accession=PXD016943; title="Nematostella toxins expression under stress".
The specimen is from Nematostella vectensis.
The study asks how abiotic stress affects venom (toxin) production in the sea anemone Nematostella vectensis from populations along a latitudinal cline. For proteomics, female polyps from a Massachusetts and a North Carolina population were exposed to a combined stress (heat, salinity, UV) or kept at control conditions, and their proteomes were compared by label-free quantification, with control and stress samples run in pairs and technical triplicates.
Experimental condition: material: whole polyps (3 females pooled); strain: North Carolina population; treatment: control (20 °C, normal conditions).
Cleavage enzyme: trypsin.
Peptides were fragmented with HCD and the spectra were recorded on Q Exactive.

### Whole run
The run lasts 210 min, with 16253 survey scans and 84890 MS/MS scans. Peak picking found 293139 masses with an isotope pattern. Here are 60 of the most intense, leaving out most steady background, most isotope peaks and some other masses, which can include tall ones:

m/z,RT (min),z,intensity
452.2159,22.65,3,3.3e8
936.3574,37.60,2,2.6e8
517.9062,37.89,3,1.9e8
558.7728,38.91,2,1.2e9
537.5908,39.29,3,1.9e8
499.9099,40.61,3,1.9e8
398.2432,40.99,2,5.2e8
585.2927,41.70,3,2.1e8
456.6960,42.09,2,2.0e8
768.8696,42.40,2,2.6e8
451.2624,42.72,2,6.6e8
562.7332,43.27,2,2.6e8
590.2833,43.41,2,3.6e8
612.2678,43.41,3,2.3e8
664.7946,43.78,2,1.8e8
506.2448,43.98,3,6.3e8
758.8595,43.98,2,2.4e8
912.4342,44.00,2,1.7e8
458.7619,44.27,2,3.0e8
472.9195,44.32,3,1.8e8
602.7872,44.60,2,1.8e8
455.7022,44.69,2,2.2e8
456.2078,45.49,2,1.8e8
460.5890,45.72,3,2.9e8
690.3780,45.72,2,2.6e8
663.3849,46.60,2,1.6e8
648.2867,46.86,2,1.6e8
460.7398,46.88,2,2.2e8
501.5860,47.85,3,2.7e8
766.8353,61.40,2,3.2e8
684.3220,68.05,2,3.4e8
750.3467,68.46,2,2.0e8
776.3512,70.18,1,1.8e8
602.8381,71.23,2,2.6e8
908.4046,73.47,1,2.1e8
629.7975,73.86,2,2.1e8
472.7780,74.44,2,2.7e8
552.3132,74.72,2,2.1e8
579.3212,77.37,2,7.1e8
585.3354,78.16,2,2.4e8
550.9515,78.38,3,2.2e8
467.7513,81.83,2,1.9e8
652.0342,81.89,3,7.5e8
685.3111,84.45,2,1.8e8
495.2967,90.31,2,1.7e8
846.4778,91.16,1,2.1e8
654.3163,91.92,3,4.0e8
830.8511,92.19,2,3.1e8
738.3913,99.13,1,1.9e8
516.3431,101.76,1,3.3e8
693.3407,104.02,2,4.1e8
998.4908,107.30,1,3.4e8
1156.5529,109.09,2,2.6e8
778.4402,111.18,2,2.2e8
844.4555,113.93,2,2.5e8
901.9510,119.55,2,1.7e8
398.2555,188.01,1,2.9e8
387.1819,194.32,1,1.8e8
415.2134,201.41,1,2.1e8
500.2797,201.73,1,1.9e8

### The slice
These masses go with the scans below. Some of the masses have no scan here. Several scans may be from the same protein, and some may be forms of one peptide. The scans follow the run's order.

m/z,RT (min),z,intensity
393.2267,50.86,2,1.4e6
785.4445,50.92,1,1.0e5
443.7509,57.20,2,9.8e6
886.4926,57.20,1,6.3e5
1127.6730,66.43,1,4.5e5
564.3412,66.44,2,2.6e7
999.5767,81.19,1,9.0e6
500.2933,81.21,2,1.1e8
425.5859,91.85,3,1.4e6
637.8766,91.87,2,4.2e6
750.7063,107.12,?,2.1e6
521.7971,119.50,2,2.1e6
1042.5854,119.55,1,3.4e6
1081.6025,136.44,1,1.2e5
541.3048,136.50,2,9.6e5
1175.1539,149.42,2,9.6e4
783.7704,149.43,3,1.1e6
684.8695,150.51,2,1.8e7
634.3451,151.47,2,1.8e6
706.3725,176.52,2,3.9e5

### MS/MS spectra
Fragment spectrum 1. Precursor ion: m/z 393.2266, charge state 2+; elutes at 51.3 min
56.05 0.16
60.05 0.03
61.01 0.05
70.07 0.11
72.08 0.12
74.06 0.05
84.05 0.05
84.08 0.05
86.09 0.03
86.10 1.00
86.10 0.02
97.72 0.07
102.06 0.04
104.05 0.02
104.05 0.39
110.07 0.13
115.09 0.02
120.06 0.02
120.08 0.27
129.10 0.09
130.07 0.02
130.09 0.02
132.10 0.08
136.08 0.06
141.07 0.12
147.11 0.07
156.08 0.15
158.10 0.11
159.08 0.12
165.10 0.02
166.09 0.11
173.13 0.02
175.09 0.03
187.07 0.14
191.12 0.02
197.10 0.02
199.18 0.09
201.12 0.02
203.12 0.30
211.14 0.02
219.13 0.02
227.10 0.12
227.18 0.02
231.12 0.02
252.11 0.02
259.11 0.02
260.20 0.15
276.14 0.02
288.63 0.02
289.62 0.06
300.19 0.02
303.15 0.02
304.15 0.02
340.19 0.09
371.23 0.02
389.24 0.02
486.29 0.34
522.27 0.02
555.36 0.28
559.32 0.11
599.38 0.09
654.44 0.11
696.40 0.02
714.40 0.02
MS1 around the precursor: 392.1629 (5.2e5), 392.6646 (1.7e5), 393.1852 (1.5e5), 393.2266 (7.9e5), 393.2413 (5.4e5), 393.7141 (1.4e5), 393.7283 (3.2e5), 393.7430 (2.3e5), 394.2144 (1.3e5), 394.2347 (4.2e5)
Peaks accounted for:
  70.07 immonium P
  84.05 immonium E-H2O
  84.08 immonium K-NH3
  86.10 immonium L/I
  102.06 immonium E
  129.10 y1-H2O
  130.09 y1-NH3
  147.11 y1
  159.08 a2
  187.07 b2
  260.20 y2
  300.19 y5(2+)
  340.19 int LPE
  371.23 y3-H2O
  389.24 y3
  486.29 y4
  599.38 y5
  696.40 y6-H2O
  714.40 y6
Putative IDs:
- ADLPELK, 99%

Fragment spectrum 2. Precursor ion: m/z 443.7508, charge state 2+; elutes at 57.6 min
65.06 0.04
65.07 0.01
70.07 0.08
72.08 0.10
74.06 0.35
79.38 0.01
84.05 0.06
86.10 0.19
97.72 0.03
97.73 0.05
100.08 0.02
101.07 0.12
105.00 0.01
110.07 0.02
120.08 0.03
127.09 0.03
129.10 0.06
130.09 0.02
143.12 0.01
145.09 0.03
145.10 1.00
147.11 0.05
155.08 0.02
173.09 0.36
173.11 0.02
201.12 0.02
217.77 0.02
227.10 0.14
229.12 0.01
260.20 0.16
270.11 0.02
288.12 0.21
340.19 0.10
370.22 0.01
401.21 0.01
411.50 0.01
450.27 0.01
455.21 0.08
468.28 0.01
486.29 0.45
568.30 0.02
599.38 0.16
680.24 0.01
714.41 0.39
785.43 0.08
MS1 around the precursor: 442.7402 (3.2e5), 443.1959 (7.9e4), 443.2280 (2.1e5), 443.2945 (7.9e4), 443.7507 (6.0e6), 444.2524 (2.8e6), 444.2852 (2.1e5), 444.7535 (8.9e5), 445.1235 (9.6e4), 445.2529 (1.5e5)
Relative to scan 1, this peptide measures about 101.05 Da heavier. Recurring here: scan 1's y1, y2, y4, y5 and y6. Shifted by that mass: scan 1's b2 to 288.12 (b3 here).
Peaks accounted for:
  70.07 immonium P
  74.06 a1
  84.05 immonium E-H2O
  86.10 immonium L/I
  129.10 y1-H2O
  130.09 y1-NH3
  145.10 a2
  147.11 y1
  155.08 b2-H2O
  173.09 b2
  201.12 int DL-CO
  227.10 int PE
  229.12 int DL
  260.20 y2
  270.11 b3-H2O
  288.12 b3
  340.19 int LPE
  401.21 b4
  455.21 int DLPE
  468.28 y4-H2O
  486.29 y4
  599.38 y5
  714.41 y6
Putative IDs:
- TADLPELK, 99%

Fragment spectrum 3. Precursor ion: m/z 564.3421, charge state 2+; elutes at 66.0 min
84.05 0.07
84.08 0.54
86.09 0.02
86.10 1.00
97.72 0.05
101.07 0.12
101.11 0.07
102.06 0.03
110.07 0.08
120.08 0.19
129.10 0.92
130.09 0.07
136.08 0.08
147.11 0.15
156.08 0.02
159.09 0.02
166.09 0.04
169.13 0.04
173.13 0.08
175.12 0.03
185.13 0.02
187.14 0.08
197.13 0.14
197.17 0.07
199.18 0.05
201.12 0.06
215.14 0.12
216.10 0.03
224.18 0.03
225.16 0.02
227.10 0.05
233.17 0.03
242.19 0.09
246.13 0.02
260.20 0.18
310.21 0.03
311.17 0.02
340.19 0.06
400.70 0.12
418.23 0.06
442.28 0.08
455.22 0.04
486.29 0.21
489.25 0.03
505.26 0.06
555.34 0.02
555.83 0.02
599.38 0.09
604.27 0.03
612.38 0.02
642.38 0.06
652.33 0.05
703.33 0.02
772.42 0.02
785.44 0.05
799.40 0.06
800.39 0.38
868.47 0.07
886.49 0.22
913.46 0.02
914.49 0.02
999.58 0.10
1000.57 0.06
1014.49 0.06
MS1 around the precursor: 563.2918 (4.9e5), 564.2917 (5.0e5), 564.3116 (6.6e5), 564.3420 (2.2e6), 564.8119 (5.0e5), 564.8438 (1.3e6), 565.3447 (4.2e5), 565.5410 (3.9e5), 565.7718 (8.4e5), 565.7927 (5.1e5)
Against scan 2, this peptide measures about 241.18 Da heavier. The peaks in common include scan 2's y1, y2, y4 and y5. Moved by the same mass: scan 2's b4 to 642.38 (b6 here).
Peaks accounted for:
  84.05 immonium E-H2O
  84.08 immonium K-NH3
  86.10 immonium L/I
  101.11 a1
  102.06 immonium E
  129.10 y1-H2O
  130.09 y1-NH3
  147.11 y1
  224.18 b2-H2O
  225.16 b2-NH3
  242.19 b2
  260.20 y2
  340.19 int LPE
  486.29 y4
  555.34 p-H2O(2+)
  555.83 p-NH3(2+)
  599.38 y5
  642.38 b6
  785.44 y7
  868.47 b8
  886.49 y8
  999.58 y9
Putative IDs:
- KLTADLPELK, 99%

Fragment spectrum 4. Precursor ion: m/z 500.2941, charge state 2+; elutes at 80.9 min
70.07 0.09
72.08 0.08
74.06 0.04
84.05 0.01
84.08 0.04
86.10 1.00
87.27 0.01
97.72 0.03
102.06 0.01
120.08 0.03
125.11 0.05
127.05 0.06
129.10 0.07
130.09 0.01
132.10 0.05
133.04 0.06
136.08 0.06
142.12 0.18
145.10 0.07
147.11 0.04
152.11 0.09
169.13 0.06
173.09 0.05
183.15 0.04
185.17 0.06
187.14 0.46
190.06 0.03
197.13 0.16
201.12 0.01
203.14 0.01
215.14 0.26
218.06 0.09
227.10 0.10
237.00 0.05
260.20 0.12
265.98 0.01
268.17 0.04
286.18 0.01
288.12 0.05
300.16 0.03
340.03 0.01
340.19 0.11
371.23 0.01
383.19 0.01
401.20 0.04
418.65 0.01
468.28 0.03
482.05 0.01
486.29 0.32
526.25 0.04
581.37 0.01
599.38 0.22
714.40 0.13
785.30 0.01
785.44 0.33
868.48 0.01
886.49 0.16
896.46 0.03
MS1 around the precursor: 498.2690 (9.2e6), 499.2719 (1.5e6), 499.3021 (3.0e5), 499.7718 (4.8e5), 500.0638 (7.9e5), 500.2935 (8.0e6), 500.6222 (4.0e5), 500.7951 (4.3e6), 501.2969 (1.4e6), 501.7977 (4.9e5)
Compared with scan 2, this peptide measures about 113.09 Da heavier. Shared peaks include scan 2's y1, y2, y4, y5 and y6. Moved by the same mass: scan 2's b2 to 286.18 (b3 here), b3 to 401.20 (b4 here).
Peaks accounted for:
  70.07 immonium P
  74.06 immonium T
  84.05 immonium E-H2O
  84.08 immonium K-NH3
  86.10 immonium L/I
  102.06 immonium E
  129.10 y1-H2O
  130.09 y1-NH3
  145.10 int TA-CO
  147.11 y1
  173.09 int TA
  187.14 a2
  197.13 b2-H2O
  215.14 b2
  227.10 int PE
  260.20 y2
  268.17 b3-H2O
  286.18 b3
  288.12 int TAD
  300.16 int ADL
  340.19 int LPE
  371.23 y3-H2O
  383.19 b4-H2O
  401.20 b4
  468.28 y4-H2O
  486.29 y4
  581.37 y5-H2O
  599.38 y5
  714.40 y6
  785.44 y7
  868.48 y8-H2O
  886.49 y8
Putative IDs:
- LTADLPELK, 99%

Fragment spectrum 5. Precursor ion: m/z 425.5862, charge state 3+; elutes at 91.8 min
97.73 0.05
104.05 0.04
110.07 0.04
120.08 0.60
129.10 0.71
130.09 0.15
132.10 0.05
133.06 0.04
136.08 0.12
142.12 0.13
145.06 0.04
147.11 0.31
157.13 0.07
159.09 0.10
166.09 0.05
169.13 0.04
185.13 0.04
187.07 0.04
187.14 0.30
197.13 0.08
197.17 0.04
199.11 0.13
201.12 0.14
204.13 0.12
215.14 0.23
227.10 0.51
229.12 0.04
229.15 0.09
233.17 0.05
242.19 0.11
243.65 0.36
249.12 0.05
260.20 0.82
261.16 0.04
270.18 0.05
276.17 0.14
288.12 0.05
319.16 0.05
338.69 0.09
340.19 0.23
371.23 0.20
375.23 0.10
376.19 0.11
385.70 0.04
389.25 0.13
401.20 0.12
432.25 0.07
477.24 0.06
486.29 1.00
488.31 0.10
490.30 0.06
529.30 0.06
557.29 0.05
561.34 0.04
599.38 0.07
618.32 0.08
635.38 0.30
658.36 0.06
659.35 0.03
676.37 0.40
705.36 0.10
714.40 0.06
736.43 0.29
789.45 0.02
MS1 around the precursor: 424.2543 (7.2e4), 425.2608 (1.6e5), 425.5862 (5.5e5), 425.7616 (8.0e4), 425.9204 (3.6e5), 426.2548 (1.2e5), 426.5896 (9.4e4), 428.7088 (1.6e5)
Against scan 3, this peptide measures about 147.07 Da heavier. Recurring here: scan 3's y1, y2, y4 and y5. Moved by the same mass: scan 3's b6 to 789.45 (b7 here).
Peaks accounted for:
  120.08 immonium F
  129.10 y1-H2O
  130.09 y1-NH3
  147.11 y1
  187.07 int AD
  187.14 int LT-CO
  197.13 int LT-H2O
  199.11 int PE-CO
  201.12 int DL-CO
  215.14 int LT
  227.10 int PE
  229.12 int DL
  242.19 y2-H2O
  243.65 y4(2+)
  260.20 y2
  276.17 b2
  288.12 int TAD
  338.69 b6(2+)
  340.19 int LPE
  371.23 y3-H2O
  401.20 int LTAD
  486.29 y4
  490.30 b4
  561.34 b5
  599.38 y5
  658.36 b6-H2O
  676.37 b6
  714.40 y6
  789.45 b7
Putative IDs:
- FKLTADLPELK, 99%

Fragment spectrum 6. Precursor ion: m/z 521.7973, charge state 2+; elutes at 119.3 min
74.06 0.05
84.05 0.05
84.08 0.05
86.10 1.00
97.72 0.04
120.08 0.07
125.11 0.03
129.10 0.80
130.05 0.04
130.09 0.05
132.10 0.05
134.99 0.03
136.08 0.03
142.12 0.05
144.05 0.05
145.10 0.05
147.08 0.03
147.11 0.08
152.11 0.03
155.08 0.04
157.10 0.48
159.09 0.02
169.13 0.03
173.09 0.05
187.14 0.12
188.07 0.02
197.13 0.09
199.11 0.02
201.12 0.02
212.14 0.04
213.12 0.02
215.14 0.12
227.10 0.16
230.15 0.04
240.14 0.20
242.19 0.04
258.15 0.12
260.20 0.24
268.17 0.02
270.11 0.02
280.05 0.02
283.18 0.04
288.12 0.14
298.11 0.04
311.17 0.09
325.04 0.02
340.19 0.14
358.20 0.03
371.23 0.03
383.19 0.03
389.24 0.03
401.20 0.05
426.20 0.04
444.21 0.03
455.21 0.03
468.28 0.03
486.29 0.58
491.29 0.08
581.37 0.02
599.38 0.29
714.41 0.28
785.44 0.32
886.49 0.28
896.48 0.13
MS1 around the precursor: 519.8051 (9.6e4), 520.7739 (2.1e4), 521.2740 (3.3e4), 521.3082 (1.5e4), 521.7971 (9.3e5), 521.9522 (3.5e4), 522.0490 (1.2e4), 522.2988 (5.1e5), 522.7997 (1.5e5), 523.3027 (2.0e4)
Relative to scan 4, the neutral mass is about 43.01 Da heavier. The peaks in common include scan 4's y1, y2, y4, y5, y6, y7 and y8. Moved by the same mass: scan 4's b2 to 258.15, b4 to 444.21.
Peaks accounted for:
  74.06 immonium T
  84.05 immonium E-H2O
  84.08 immonium K-NH3
  86.10 immonium L/I
  129.10 a1
  130.09 y1-NH3
  145.10 int TA-CO
  147.11 y1
  155.08 int TA-H2O
  157.10 b1
  173.09 int TA
  199.11 int PE-CO
  227.10 int PE
  230.15 a2
  240.14 b2-H2O
  242.19 y2-H2O
  258.15 b2
  260.20 y2
  270.11 int TAD-H2O
  288.12 int TAD
  311.17 b3-H2O
  340.19 int LPE
  371.23 y3-H2O
  389.24 y3
  401.20 int TADL
  426.20 b4-H2O
  444.21 b4
  455.21 int DLPE
  468.28 y4-H2O
  486.29 y4
  581.37 y5-H2O
  599.38 y5
  714.41 y6
  785.44 y7
  886.49 y8
  896.48 b8
Putative IDs:
- (carb)-LTADLPELK, 90%

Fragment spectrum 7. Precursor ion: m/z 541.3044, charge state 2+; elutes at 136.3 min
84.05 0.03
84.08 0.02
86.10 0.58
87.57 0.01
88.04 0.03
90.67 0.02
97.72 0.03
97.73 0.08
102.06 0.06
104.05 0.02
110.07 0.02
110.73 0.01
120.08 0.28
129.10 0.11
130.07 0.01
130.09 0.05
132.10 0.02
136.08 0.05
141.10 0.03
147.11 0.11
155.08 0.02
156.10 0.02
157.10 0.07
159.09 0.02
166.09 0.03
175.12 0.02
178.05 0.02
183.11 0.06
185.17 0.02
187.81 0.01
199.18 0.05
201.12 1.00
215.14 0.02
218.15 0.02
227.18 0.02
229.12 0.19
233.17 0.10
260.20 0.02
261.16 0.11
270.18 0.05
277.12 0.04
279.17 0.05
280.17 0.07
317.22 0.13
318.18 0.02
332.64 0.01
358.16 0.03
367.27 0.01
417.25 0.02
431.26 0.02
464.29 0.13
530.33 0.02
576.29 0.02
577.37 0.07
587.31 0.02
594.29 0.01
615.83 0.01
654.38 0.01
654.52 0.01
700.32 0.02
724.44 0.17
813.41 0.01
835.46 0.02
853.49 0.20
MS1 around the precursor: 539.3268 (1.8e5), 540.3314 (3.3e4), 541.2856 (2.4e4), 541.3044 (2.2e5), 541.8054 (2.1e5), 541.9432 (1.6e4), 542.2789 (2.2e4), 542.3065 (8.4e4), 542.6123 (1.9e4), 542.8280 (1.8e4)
Peaks accounted for:
  84.05 immonium E-H2O
  84.08 immonium K-NH3
  86.10 immonium L/I
  88.04 a1
  102.06 immonium E
  120.08 immonium F
  129.10 y1-H2O
  130.09 y1-NH3
  147.11 y1
  201.12 a2
  229.12 b2
  233.17 int FL-CO
  260.20 y2
  261.16 int FL
  277.12 int EF
  317.22 y3
  318.18 int LFG
  358.16 b3
  464.29 y4
  577.37 y5
  724.44 y6
  853.49 y7
Putative IDs:
- DLEFLFGIK, 99%

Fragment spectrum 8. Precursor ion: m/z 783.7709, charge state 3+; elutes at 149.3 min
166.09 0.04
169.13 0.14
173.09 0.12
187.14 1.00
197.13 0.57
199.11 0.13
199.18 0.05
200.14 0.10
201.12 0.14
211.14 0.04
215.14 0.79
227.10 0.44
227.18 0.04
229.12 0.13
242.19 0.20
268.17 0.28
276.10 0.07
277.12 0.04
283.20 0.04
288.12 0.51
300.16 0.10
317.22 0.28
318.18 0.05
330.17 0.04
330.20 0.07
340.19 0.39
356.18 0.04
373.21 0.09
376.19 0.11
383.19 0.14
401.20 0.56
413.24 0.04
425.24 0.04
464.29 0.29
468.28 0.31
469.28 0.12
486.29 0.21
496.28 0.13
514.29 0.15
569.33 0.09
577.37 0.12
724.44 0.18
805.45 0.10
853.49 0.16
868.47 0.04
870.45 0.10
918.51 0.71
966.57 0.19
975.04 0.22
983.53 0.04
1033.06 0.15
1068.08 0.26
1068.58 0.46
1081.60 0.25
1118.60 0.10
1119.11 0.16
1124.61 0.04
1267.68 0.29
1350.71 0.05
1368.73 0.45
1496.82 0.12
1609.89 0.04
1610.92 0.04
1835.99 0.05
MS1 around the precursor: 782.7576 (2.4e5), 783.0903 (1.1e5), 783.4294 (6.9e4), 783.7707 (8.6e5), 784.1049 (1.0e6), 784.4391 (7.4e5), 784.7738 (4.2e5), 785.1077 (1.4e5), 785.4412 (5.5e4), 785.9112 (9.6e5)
Against scan 7, this peptide measures about 1267.70 Da heavier. Shared peaks include scan 7's y3, y4, y5, y6 and y7. Shifted by that mass: that scan's b2 to 1496.82 (b13 here).
Peaks accounted for:
  173.09 int TA
  187.14 a2
  197.13 b2-H2O
  199.11 int PE-CO
  201.12 int DL-CO
  211.14 int LP
  215.14 b2
  227.10 int PE
  229.12 int DL
  242.19 y2-H2O
  268.17 b3-H2O
  277.12 int EF
  288.12 int TAD
  300.16 int ADL
  317.22 y3
  318.18 int LFG
  340.19 int LPE
  373.21 a4
  383.19 b4-H2O
  401.20 b4
  464.29 y4
  468.28 int PELK
  486.29 a5
  496.28 b5-H2O
  514.29 b5
  569.33 int PELKT
  577.37 y5
  724.44 y6
  805.45 y13(2+)
  853.49 y7
  918.51 y15(2+)
  966.57 y8
  975.04 y16(2+)
  1068.08 y18(2+)
  1068.58 y18(2+) 13C
  1081.60 y9
  1118.60 y19(2+)
  1119.11 y19(2+) 13C
  1267.68 y10
  1350.71 y11-H2O
  1368.73 y11
  1496.82 b13
  1609.89 y13
  1835.99 y15
Putative IDs:
- LTADLPELKTWDLEFLFGIK, 99%

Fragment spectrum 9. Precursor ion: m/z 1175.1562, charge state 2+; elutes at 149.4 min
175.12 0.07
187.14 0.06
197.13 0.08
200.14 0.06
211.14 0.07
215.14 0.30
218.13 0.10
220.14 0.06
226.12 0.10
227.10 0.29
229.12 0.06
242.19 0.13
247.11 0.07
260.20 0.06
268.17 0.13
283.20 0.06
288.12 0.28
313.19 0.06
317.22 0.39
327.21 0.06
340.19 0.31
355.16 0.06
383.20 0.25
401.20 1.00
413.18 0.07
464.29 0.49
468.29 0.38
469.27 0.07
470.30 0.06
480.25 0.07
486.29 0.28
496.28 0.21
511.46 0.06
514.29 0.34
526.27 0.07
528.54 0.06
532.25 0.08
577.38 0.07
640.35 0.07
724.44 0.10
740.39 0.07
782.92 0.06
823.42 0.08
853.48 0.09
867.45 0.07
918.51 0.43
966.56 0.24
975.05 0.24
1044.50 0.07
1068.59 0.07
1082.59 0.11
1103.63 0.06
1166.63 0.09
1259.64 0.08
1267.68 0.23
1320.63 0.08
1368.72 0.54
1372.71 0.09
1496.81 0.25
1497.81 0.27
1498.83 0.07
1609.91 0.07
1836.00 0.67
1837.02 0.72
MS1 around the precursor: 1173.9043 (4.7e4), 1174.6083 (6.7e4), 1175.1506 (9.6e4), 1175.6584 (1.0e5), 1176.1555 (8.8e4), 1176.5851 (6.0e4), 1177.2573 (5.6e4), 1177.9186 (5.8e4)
The same neutral mass as scan 8, at another charge and at about the same time. Shared peaks include that scan's y7, y8, y10, y11, y13, y15, y15(2+) and y16(2+).
Peaks accounted for:
  187.14 a2
  197.13 b2-H2O
  211.14 int LP
  215.14 b2
  227.10 int PE
  229.12 int DL
  242.19 y2-H2O
  260.20 y2
  268.17 b3-H2O
  288.12 int TAD
  317.22 y3
  340.19 int LPE
  383.20 b4-H2O
  401.20 b4
  464.29 y4
  468.29 int PELK
  486.29 a5
  496.28 b5-H2O
  514.29 b5
  577.38 y5
  724.44 y6
  740.39 b7
  853.48 y7
  918.51 y15(2+)
  966.56 y8
  975.05 y16(2+)
  1166.63 p-NH3(2+)
  1267.68 y10
  1368.72 y11
  1496.81 b13
  1497.81 b13 13C
  1609.91 y13
  1836.00 y15
Putative IDs:
- LTADLPELKTWDLEFLFGIK, 90%

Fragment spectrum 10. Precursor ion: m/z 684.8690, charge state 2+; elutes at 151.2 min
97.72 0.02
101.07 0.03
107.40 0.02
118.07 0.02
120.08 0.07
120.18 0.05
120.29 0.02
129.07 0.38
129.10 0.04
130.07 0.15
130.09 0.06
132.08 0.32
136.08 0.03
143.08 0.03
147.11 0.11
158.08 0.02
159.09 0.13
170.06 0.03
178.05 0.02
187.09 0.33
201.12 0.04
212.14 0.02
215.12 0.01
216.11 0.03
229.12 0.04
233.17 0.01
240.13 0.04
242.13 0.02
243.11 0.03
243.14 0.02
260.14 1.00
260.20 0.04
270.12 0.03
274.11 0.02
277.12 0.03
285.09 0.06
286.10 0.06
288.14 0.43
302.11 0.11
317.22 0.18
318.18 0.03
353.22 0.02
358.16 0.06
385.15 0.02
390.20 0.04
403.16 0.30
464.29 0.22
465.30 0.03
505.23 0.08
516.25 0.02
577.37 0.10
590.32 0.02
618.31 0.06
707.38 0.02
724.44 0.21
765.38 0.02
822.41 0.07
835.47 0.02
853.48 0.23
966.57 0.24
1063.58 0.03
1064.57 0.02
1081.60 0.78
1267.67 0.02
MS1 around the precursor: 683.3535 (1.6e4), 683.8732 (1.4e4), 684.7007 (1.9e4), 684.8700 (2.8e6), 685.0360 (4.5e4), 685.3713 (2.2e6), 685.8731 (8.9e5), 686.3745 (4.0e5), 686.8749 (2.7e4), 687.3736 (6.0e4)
Relative to scan 7, this peptide measures about 287.13 Da heavier. Recurring here: scan 7's y1, y2, y3, y4, y5, y6 and y7. Shifted by that mass: that scan's b2 to 516.25 (b4 here).
Peaks accounted for:
  120.08 immonium F
  129.10 y1-H2O
  130.09 y1-NH3
  147.11 y1
  159.09 immonium W
  201.12 int DL-CO
  229.12 int DL
  243.14 int LE
  260.14 a2
  260.20 y2
  270.12 b2-H2O
  277.12 int EF
  288.14 b2
  302.11 int WD
  317.22 y3
  318.18 int LFG
  358.16 int DLE
  385.15 b3-H2O
  390.20 int LEF
  403.16 b3
  464.29 y4
  505.23 int DLEF
  516.25 b4
  577.37 y5
  724.44 y6
  835.47 y7-H2O
  853.48 y7
  966.57 y8
  1063.58 y9-H2O
  1064.57 y9-NH3
  1081.60 y9
  1267.67 y10
Putative IDs:
- TWDLEFLFGIK, 99%

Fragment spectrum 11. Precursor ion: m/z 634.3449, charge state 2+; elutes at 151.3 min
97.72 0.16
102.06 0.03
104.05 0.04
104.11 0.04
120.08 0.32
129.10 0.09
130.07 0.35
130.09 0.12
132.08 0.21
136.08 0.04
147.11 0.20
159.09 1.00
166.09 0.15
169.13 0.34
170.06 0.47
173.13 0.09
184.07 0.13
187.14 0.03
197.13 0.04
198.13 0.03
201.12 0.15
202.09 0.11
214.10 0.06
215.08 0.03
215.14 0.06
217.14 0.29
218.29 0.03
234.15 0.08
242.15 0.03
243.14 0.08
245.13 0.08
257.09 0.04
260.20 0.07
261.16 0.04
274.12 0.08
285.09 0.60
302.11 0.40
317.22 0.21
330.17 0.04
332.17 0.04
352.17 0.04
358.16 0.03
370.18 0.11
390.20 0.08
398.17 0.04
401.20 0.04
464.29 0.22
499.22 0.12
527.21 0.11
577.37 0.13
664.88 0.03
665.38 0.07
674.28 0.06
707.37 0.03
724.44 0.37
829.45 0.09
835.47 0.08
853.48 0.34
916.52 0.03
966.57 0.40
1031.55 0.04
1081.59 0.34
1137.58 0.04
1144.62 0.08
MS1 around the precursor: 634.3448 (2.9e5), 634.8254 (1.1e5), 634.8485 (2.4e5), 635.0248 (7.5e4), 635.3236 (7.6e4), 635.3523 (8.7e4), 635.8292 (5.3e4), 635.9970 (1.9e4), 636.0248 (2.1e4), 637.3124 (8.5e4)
Relative to scan 10, this peptide measures about 101.05 Da lighter. Shared peaks include scan 10's y2, y3, y4, y5, y6, y7, y8 and y9. Shifted by that mass: scan 10's b3 to 302.11 (b2 here).
Peaks accounted for:
  102.06 immonium E
  120.08 immonium F
  129.10 y1-H2O
  130.09 y1-NH3
  147.11 y1
  159.09 immonium W
  215.14 int LE-CO
  243.14 int LE
  260.20 y2
  261.16 int FL
  274.12 a2
  302.11 b2
  317.22 y3
  358.16 int DLE
  390.20 int LEF
  464.29 y4
  577.37 y5
  724.44 y6
  835.47 y7-H2O
  853.48 y7
  966.57 y8
  1081.59 y9
Putative IDs:
- WDLEFLFGIK, 99%

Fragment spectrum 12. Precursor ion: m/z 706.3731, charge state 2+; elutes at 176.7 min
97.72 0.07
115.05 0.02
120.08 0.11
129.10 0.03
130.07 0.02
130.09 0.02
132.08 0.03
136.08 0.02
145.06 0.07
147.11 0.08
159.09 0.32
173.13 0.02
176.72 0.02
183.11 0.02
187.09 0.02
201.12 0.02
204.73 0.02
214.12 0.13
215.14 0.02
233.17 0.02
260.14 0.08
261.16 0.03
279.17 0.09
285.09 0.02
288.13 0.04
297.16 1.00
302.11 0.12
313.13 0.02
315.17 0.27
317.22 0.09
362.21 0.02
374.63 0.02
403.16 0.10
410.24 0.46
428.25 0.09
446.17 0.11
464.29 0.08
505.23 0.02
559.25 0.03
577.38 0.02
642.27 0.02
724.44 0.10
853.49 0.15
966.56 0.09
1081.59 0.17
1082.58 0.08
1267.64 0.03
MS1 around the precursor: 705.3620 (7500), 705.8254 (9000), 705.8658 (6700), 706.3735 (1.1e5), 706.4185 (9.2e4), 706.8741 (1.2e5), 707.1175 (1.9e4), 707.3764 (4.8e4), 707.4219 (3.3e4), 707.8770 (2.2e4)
Relative to scan 10, this peptide measures about 43.01 Da heavier. Recurring here: scan 10's y1, y3, y4, y5, y6, y7, y8 and y9. Moved by the same mass: that scan's b3 to 446.17, b4 to 559.25.
Peaks accounted for:
  120.08 immonium F
  129.10 y1-H2O
  130.09 y1-NH3
  145.06 b1
  147.11 y1
  159.09 immonium W
  313.13 b2-H2O
  317.22 y3
  446.17 b3
  464.29 y4
  505.23 int DLEF
  559.25 b4
  577.38 y5
  724.44 y6
  853.49 y7
  966.56 y8
  1081.59 y9
Putative IDs:
- (carb)-TWDLEFLFGIK, 90%

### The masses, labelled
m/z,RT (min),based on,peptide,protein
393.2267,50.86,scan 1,ADLPELK,Vitellogenin (A7S177)
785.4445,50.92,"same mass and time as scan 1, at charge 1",ADLPELK,Vitellogenin (A7S177)
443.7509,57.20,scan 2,TADLPELK,Vitellogenin (A7S177)
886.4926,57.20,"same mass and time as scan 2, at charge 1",TADLPELK,Vitellogenin (A7S177)
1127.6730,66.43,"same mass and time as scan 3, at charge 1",KLTADLPELK,Vitellogenin (A7S177)
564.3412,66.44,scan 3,KLTADLPELK,Vitellogenin (A7S177)
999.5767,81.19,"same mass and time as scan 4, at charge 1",LTADLPELK,Vitellogenin (A7S177)
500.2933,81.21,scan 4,LTADLPELK,Vitellogenin (A7S177)
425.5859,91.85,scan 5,FKLTADLPELK,Vitellogenin (A7S177)
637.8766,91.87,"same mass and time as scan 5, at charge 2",FKLTADLPELK,Vitellogenin (A7S177)
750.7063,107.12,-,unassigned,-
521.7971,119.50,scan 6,(carb)-LTADLPELK,Vitellogenin (A7S177)
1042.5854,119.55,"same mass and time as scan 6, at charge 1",(carb)-LTADLPELK,Vitellogenin (A7S177)
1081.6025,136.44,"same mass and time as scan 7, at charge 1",DLEFLFGIK,Vitellogenin (A7S177)
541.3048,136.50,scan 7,DLEFLFGIK,Vitellogenin (A7S177)
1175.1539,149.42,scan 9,LTADLPELKTWDLEFLFGIK,Vitellogenin (A7S177)
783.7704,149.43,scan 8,LTADLPELKTWDLEFLFGIK,Vitellogenin (A7S177)
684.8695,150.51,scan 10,TWDLEFLFGIK,Vitellogenin (A7S177)
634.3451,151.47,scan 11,WDLEFLFGIK,Vitellogenin (A7S177)
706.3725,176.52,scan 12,(carb)-TWDLEFLFGIK,Vitellogenin (A7S177)

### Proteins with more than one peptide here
- Scans 1, 2, 3, 4, 5, 6, 7, 8, 9, 10, 11 and 12: 9 peptides of Vitellogenin (NEMVEDRAFT_v1g205229, A7S177). These scans cover residues 1182-1203 of its 1488 residues.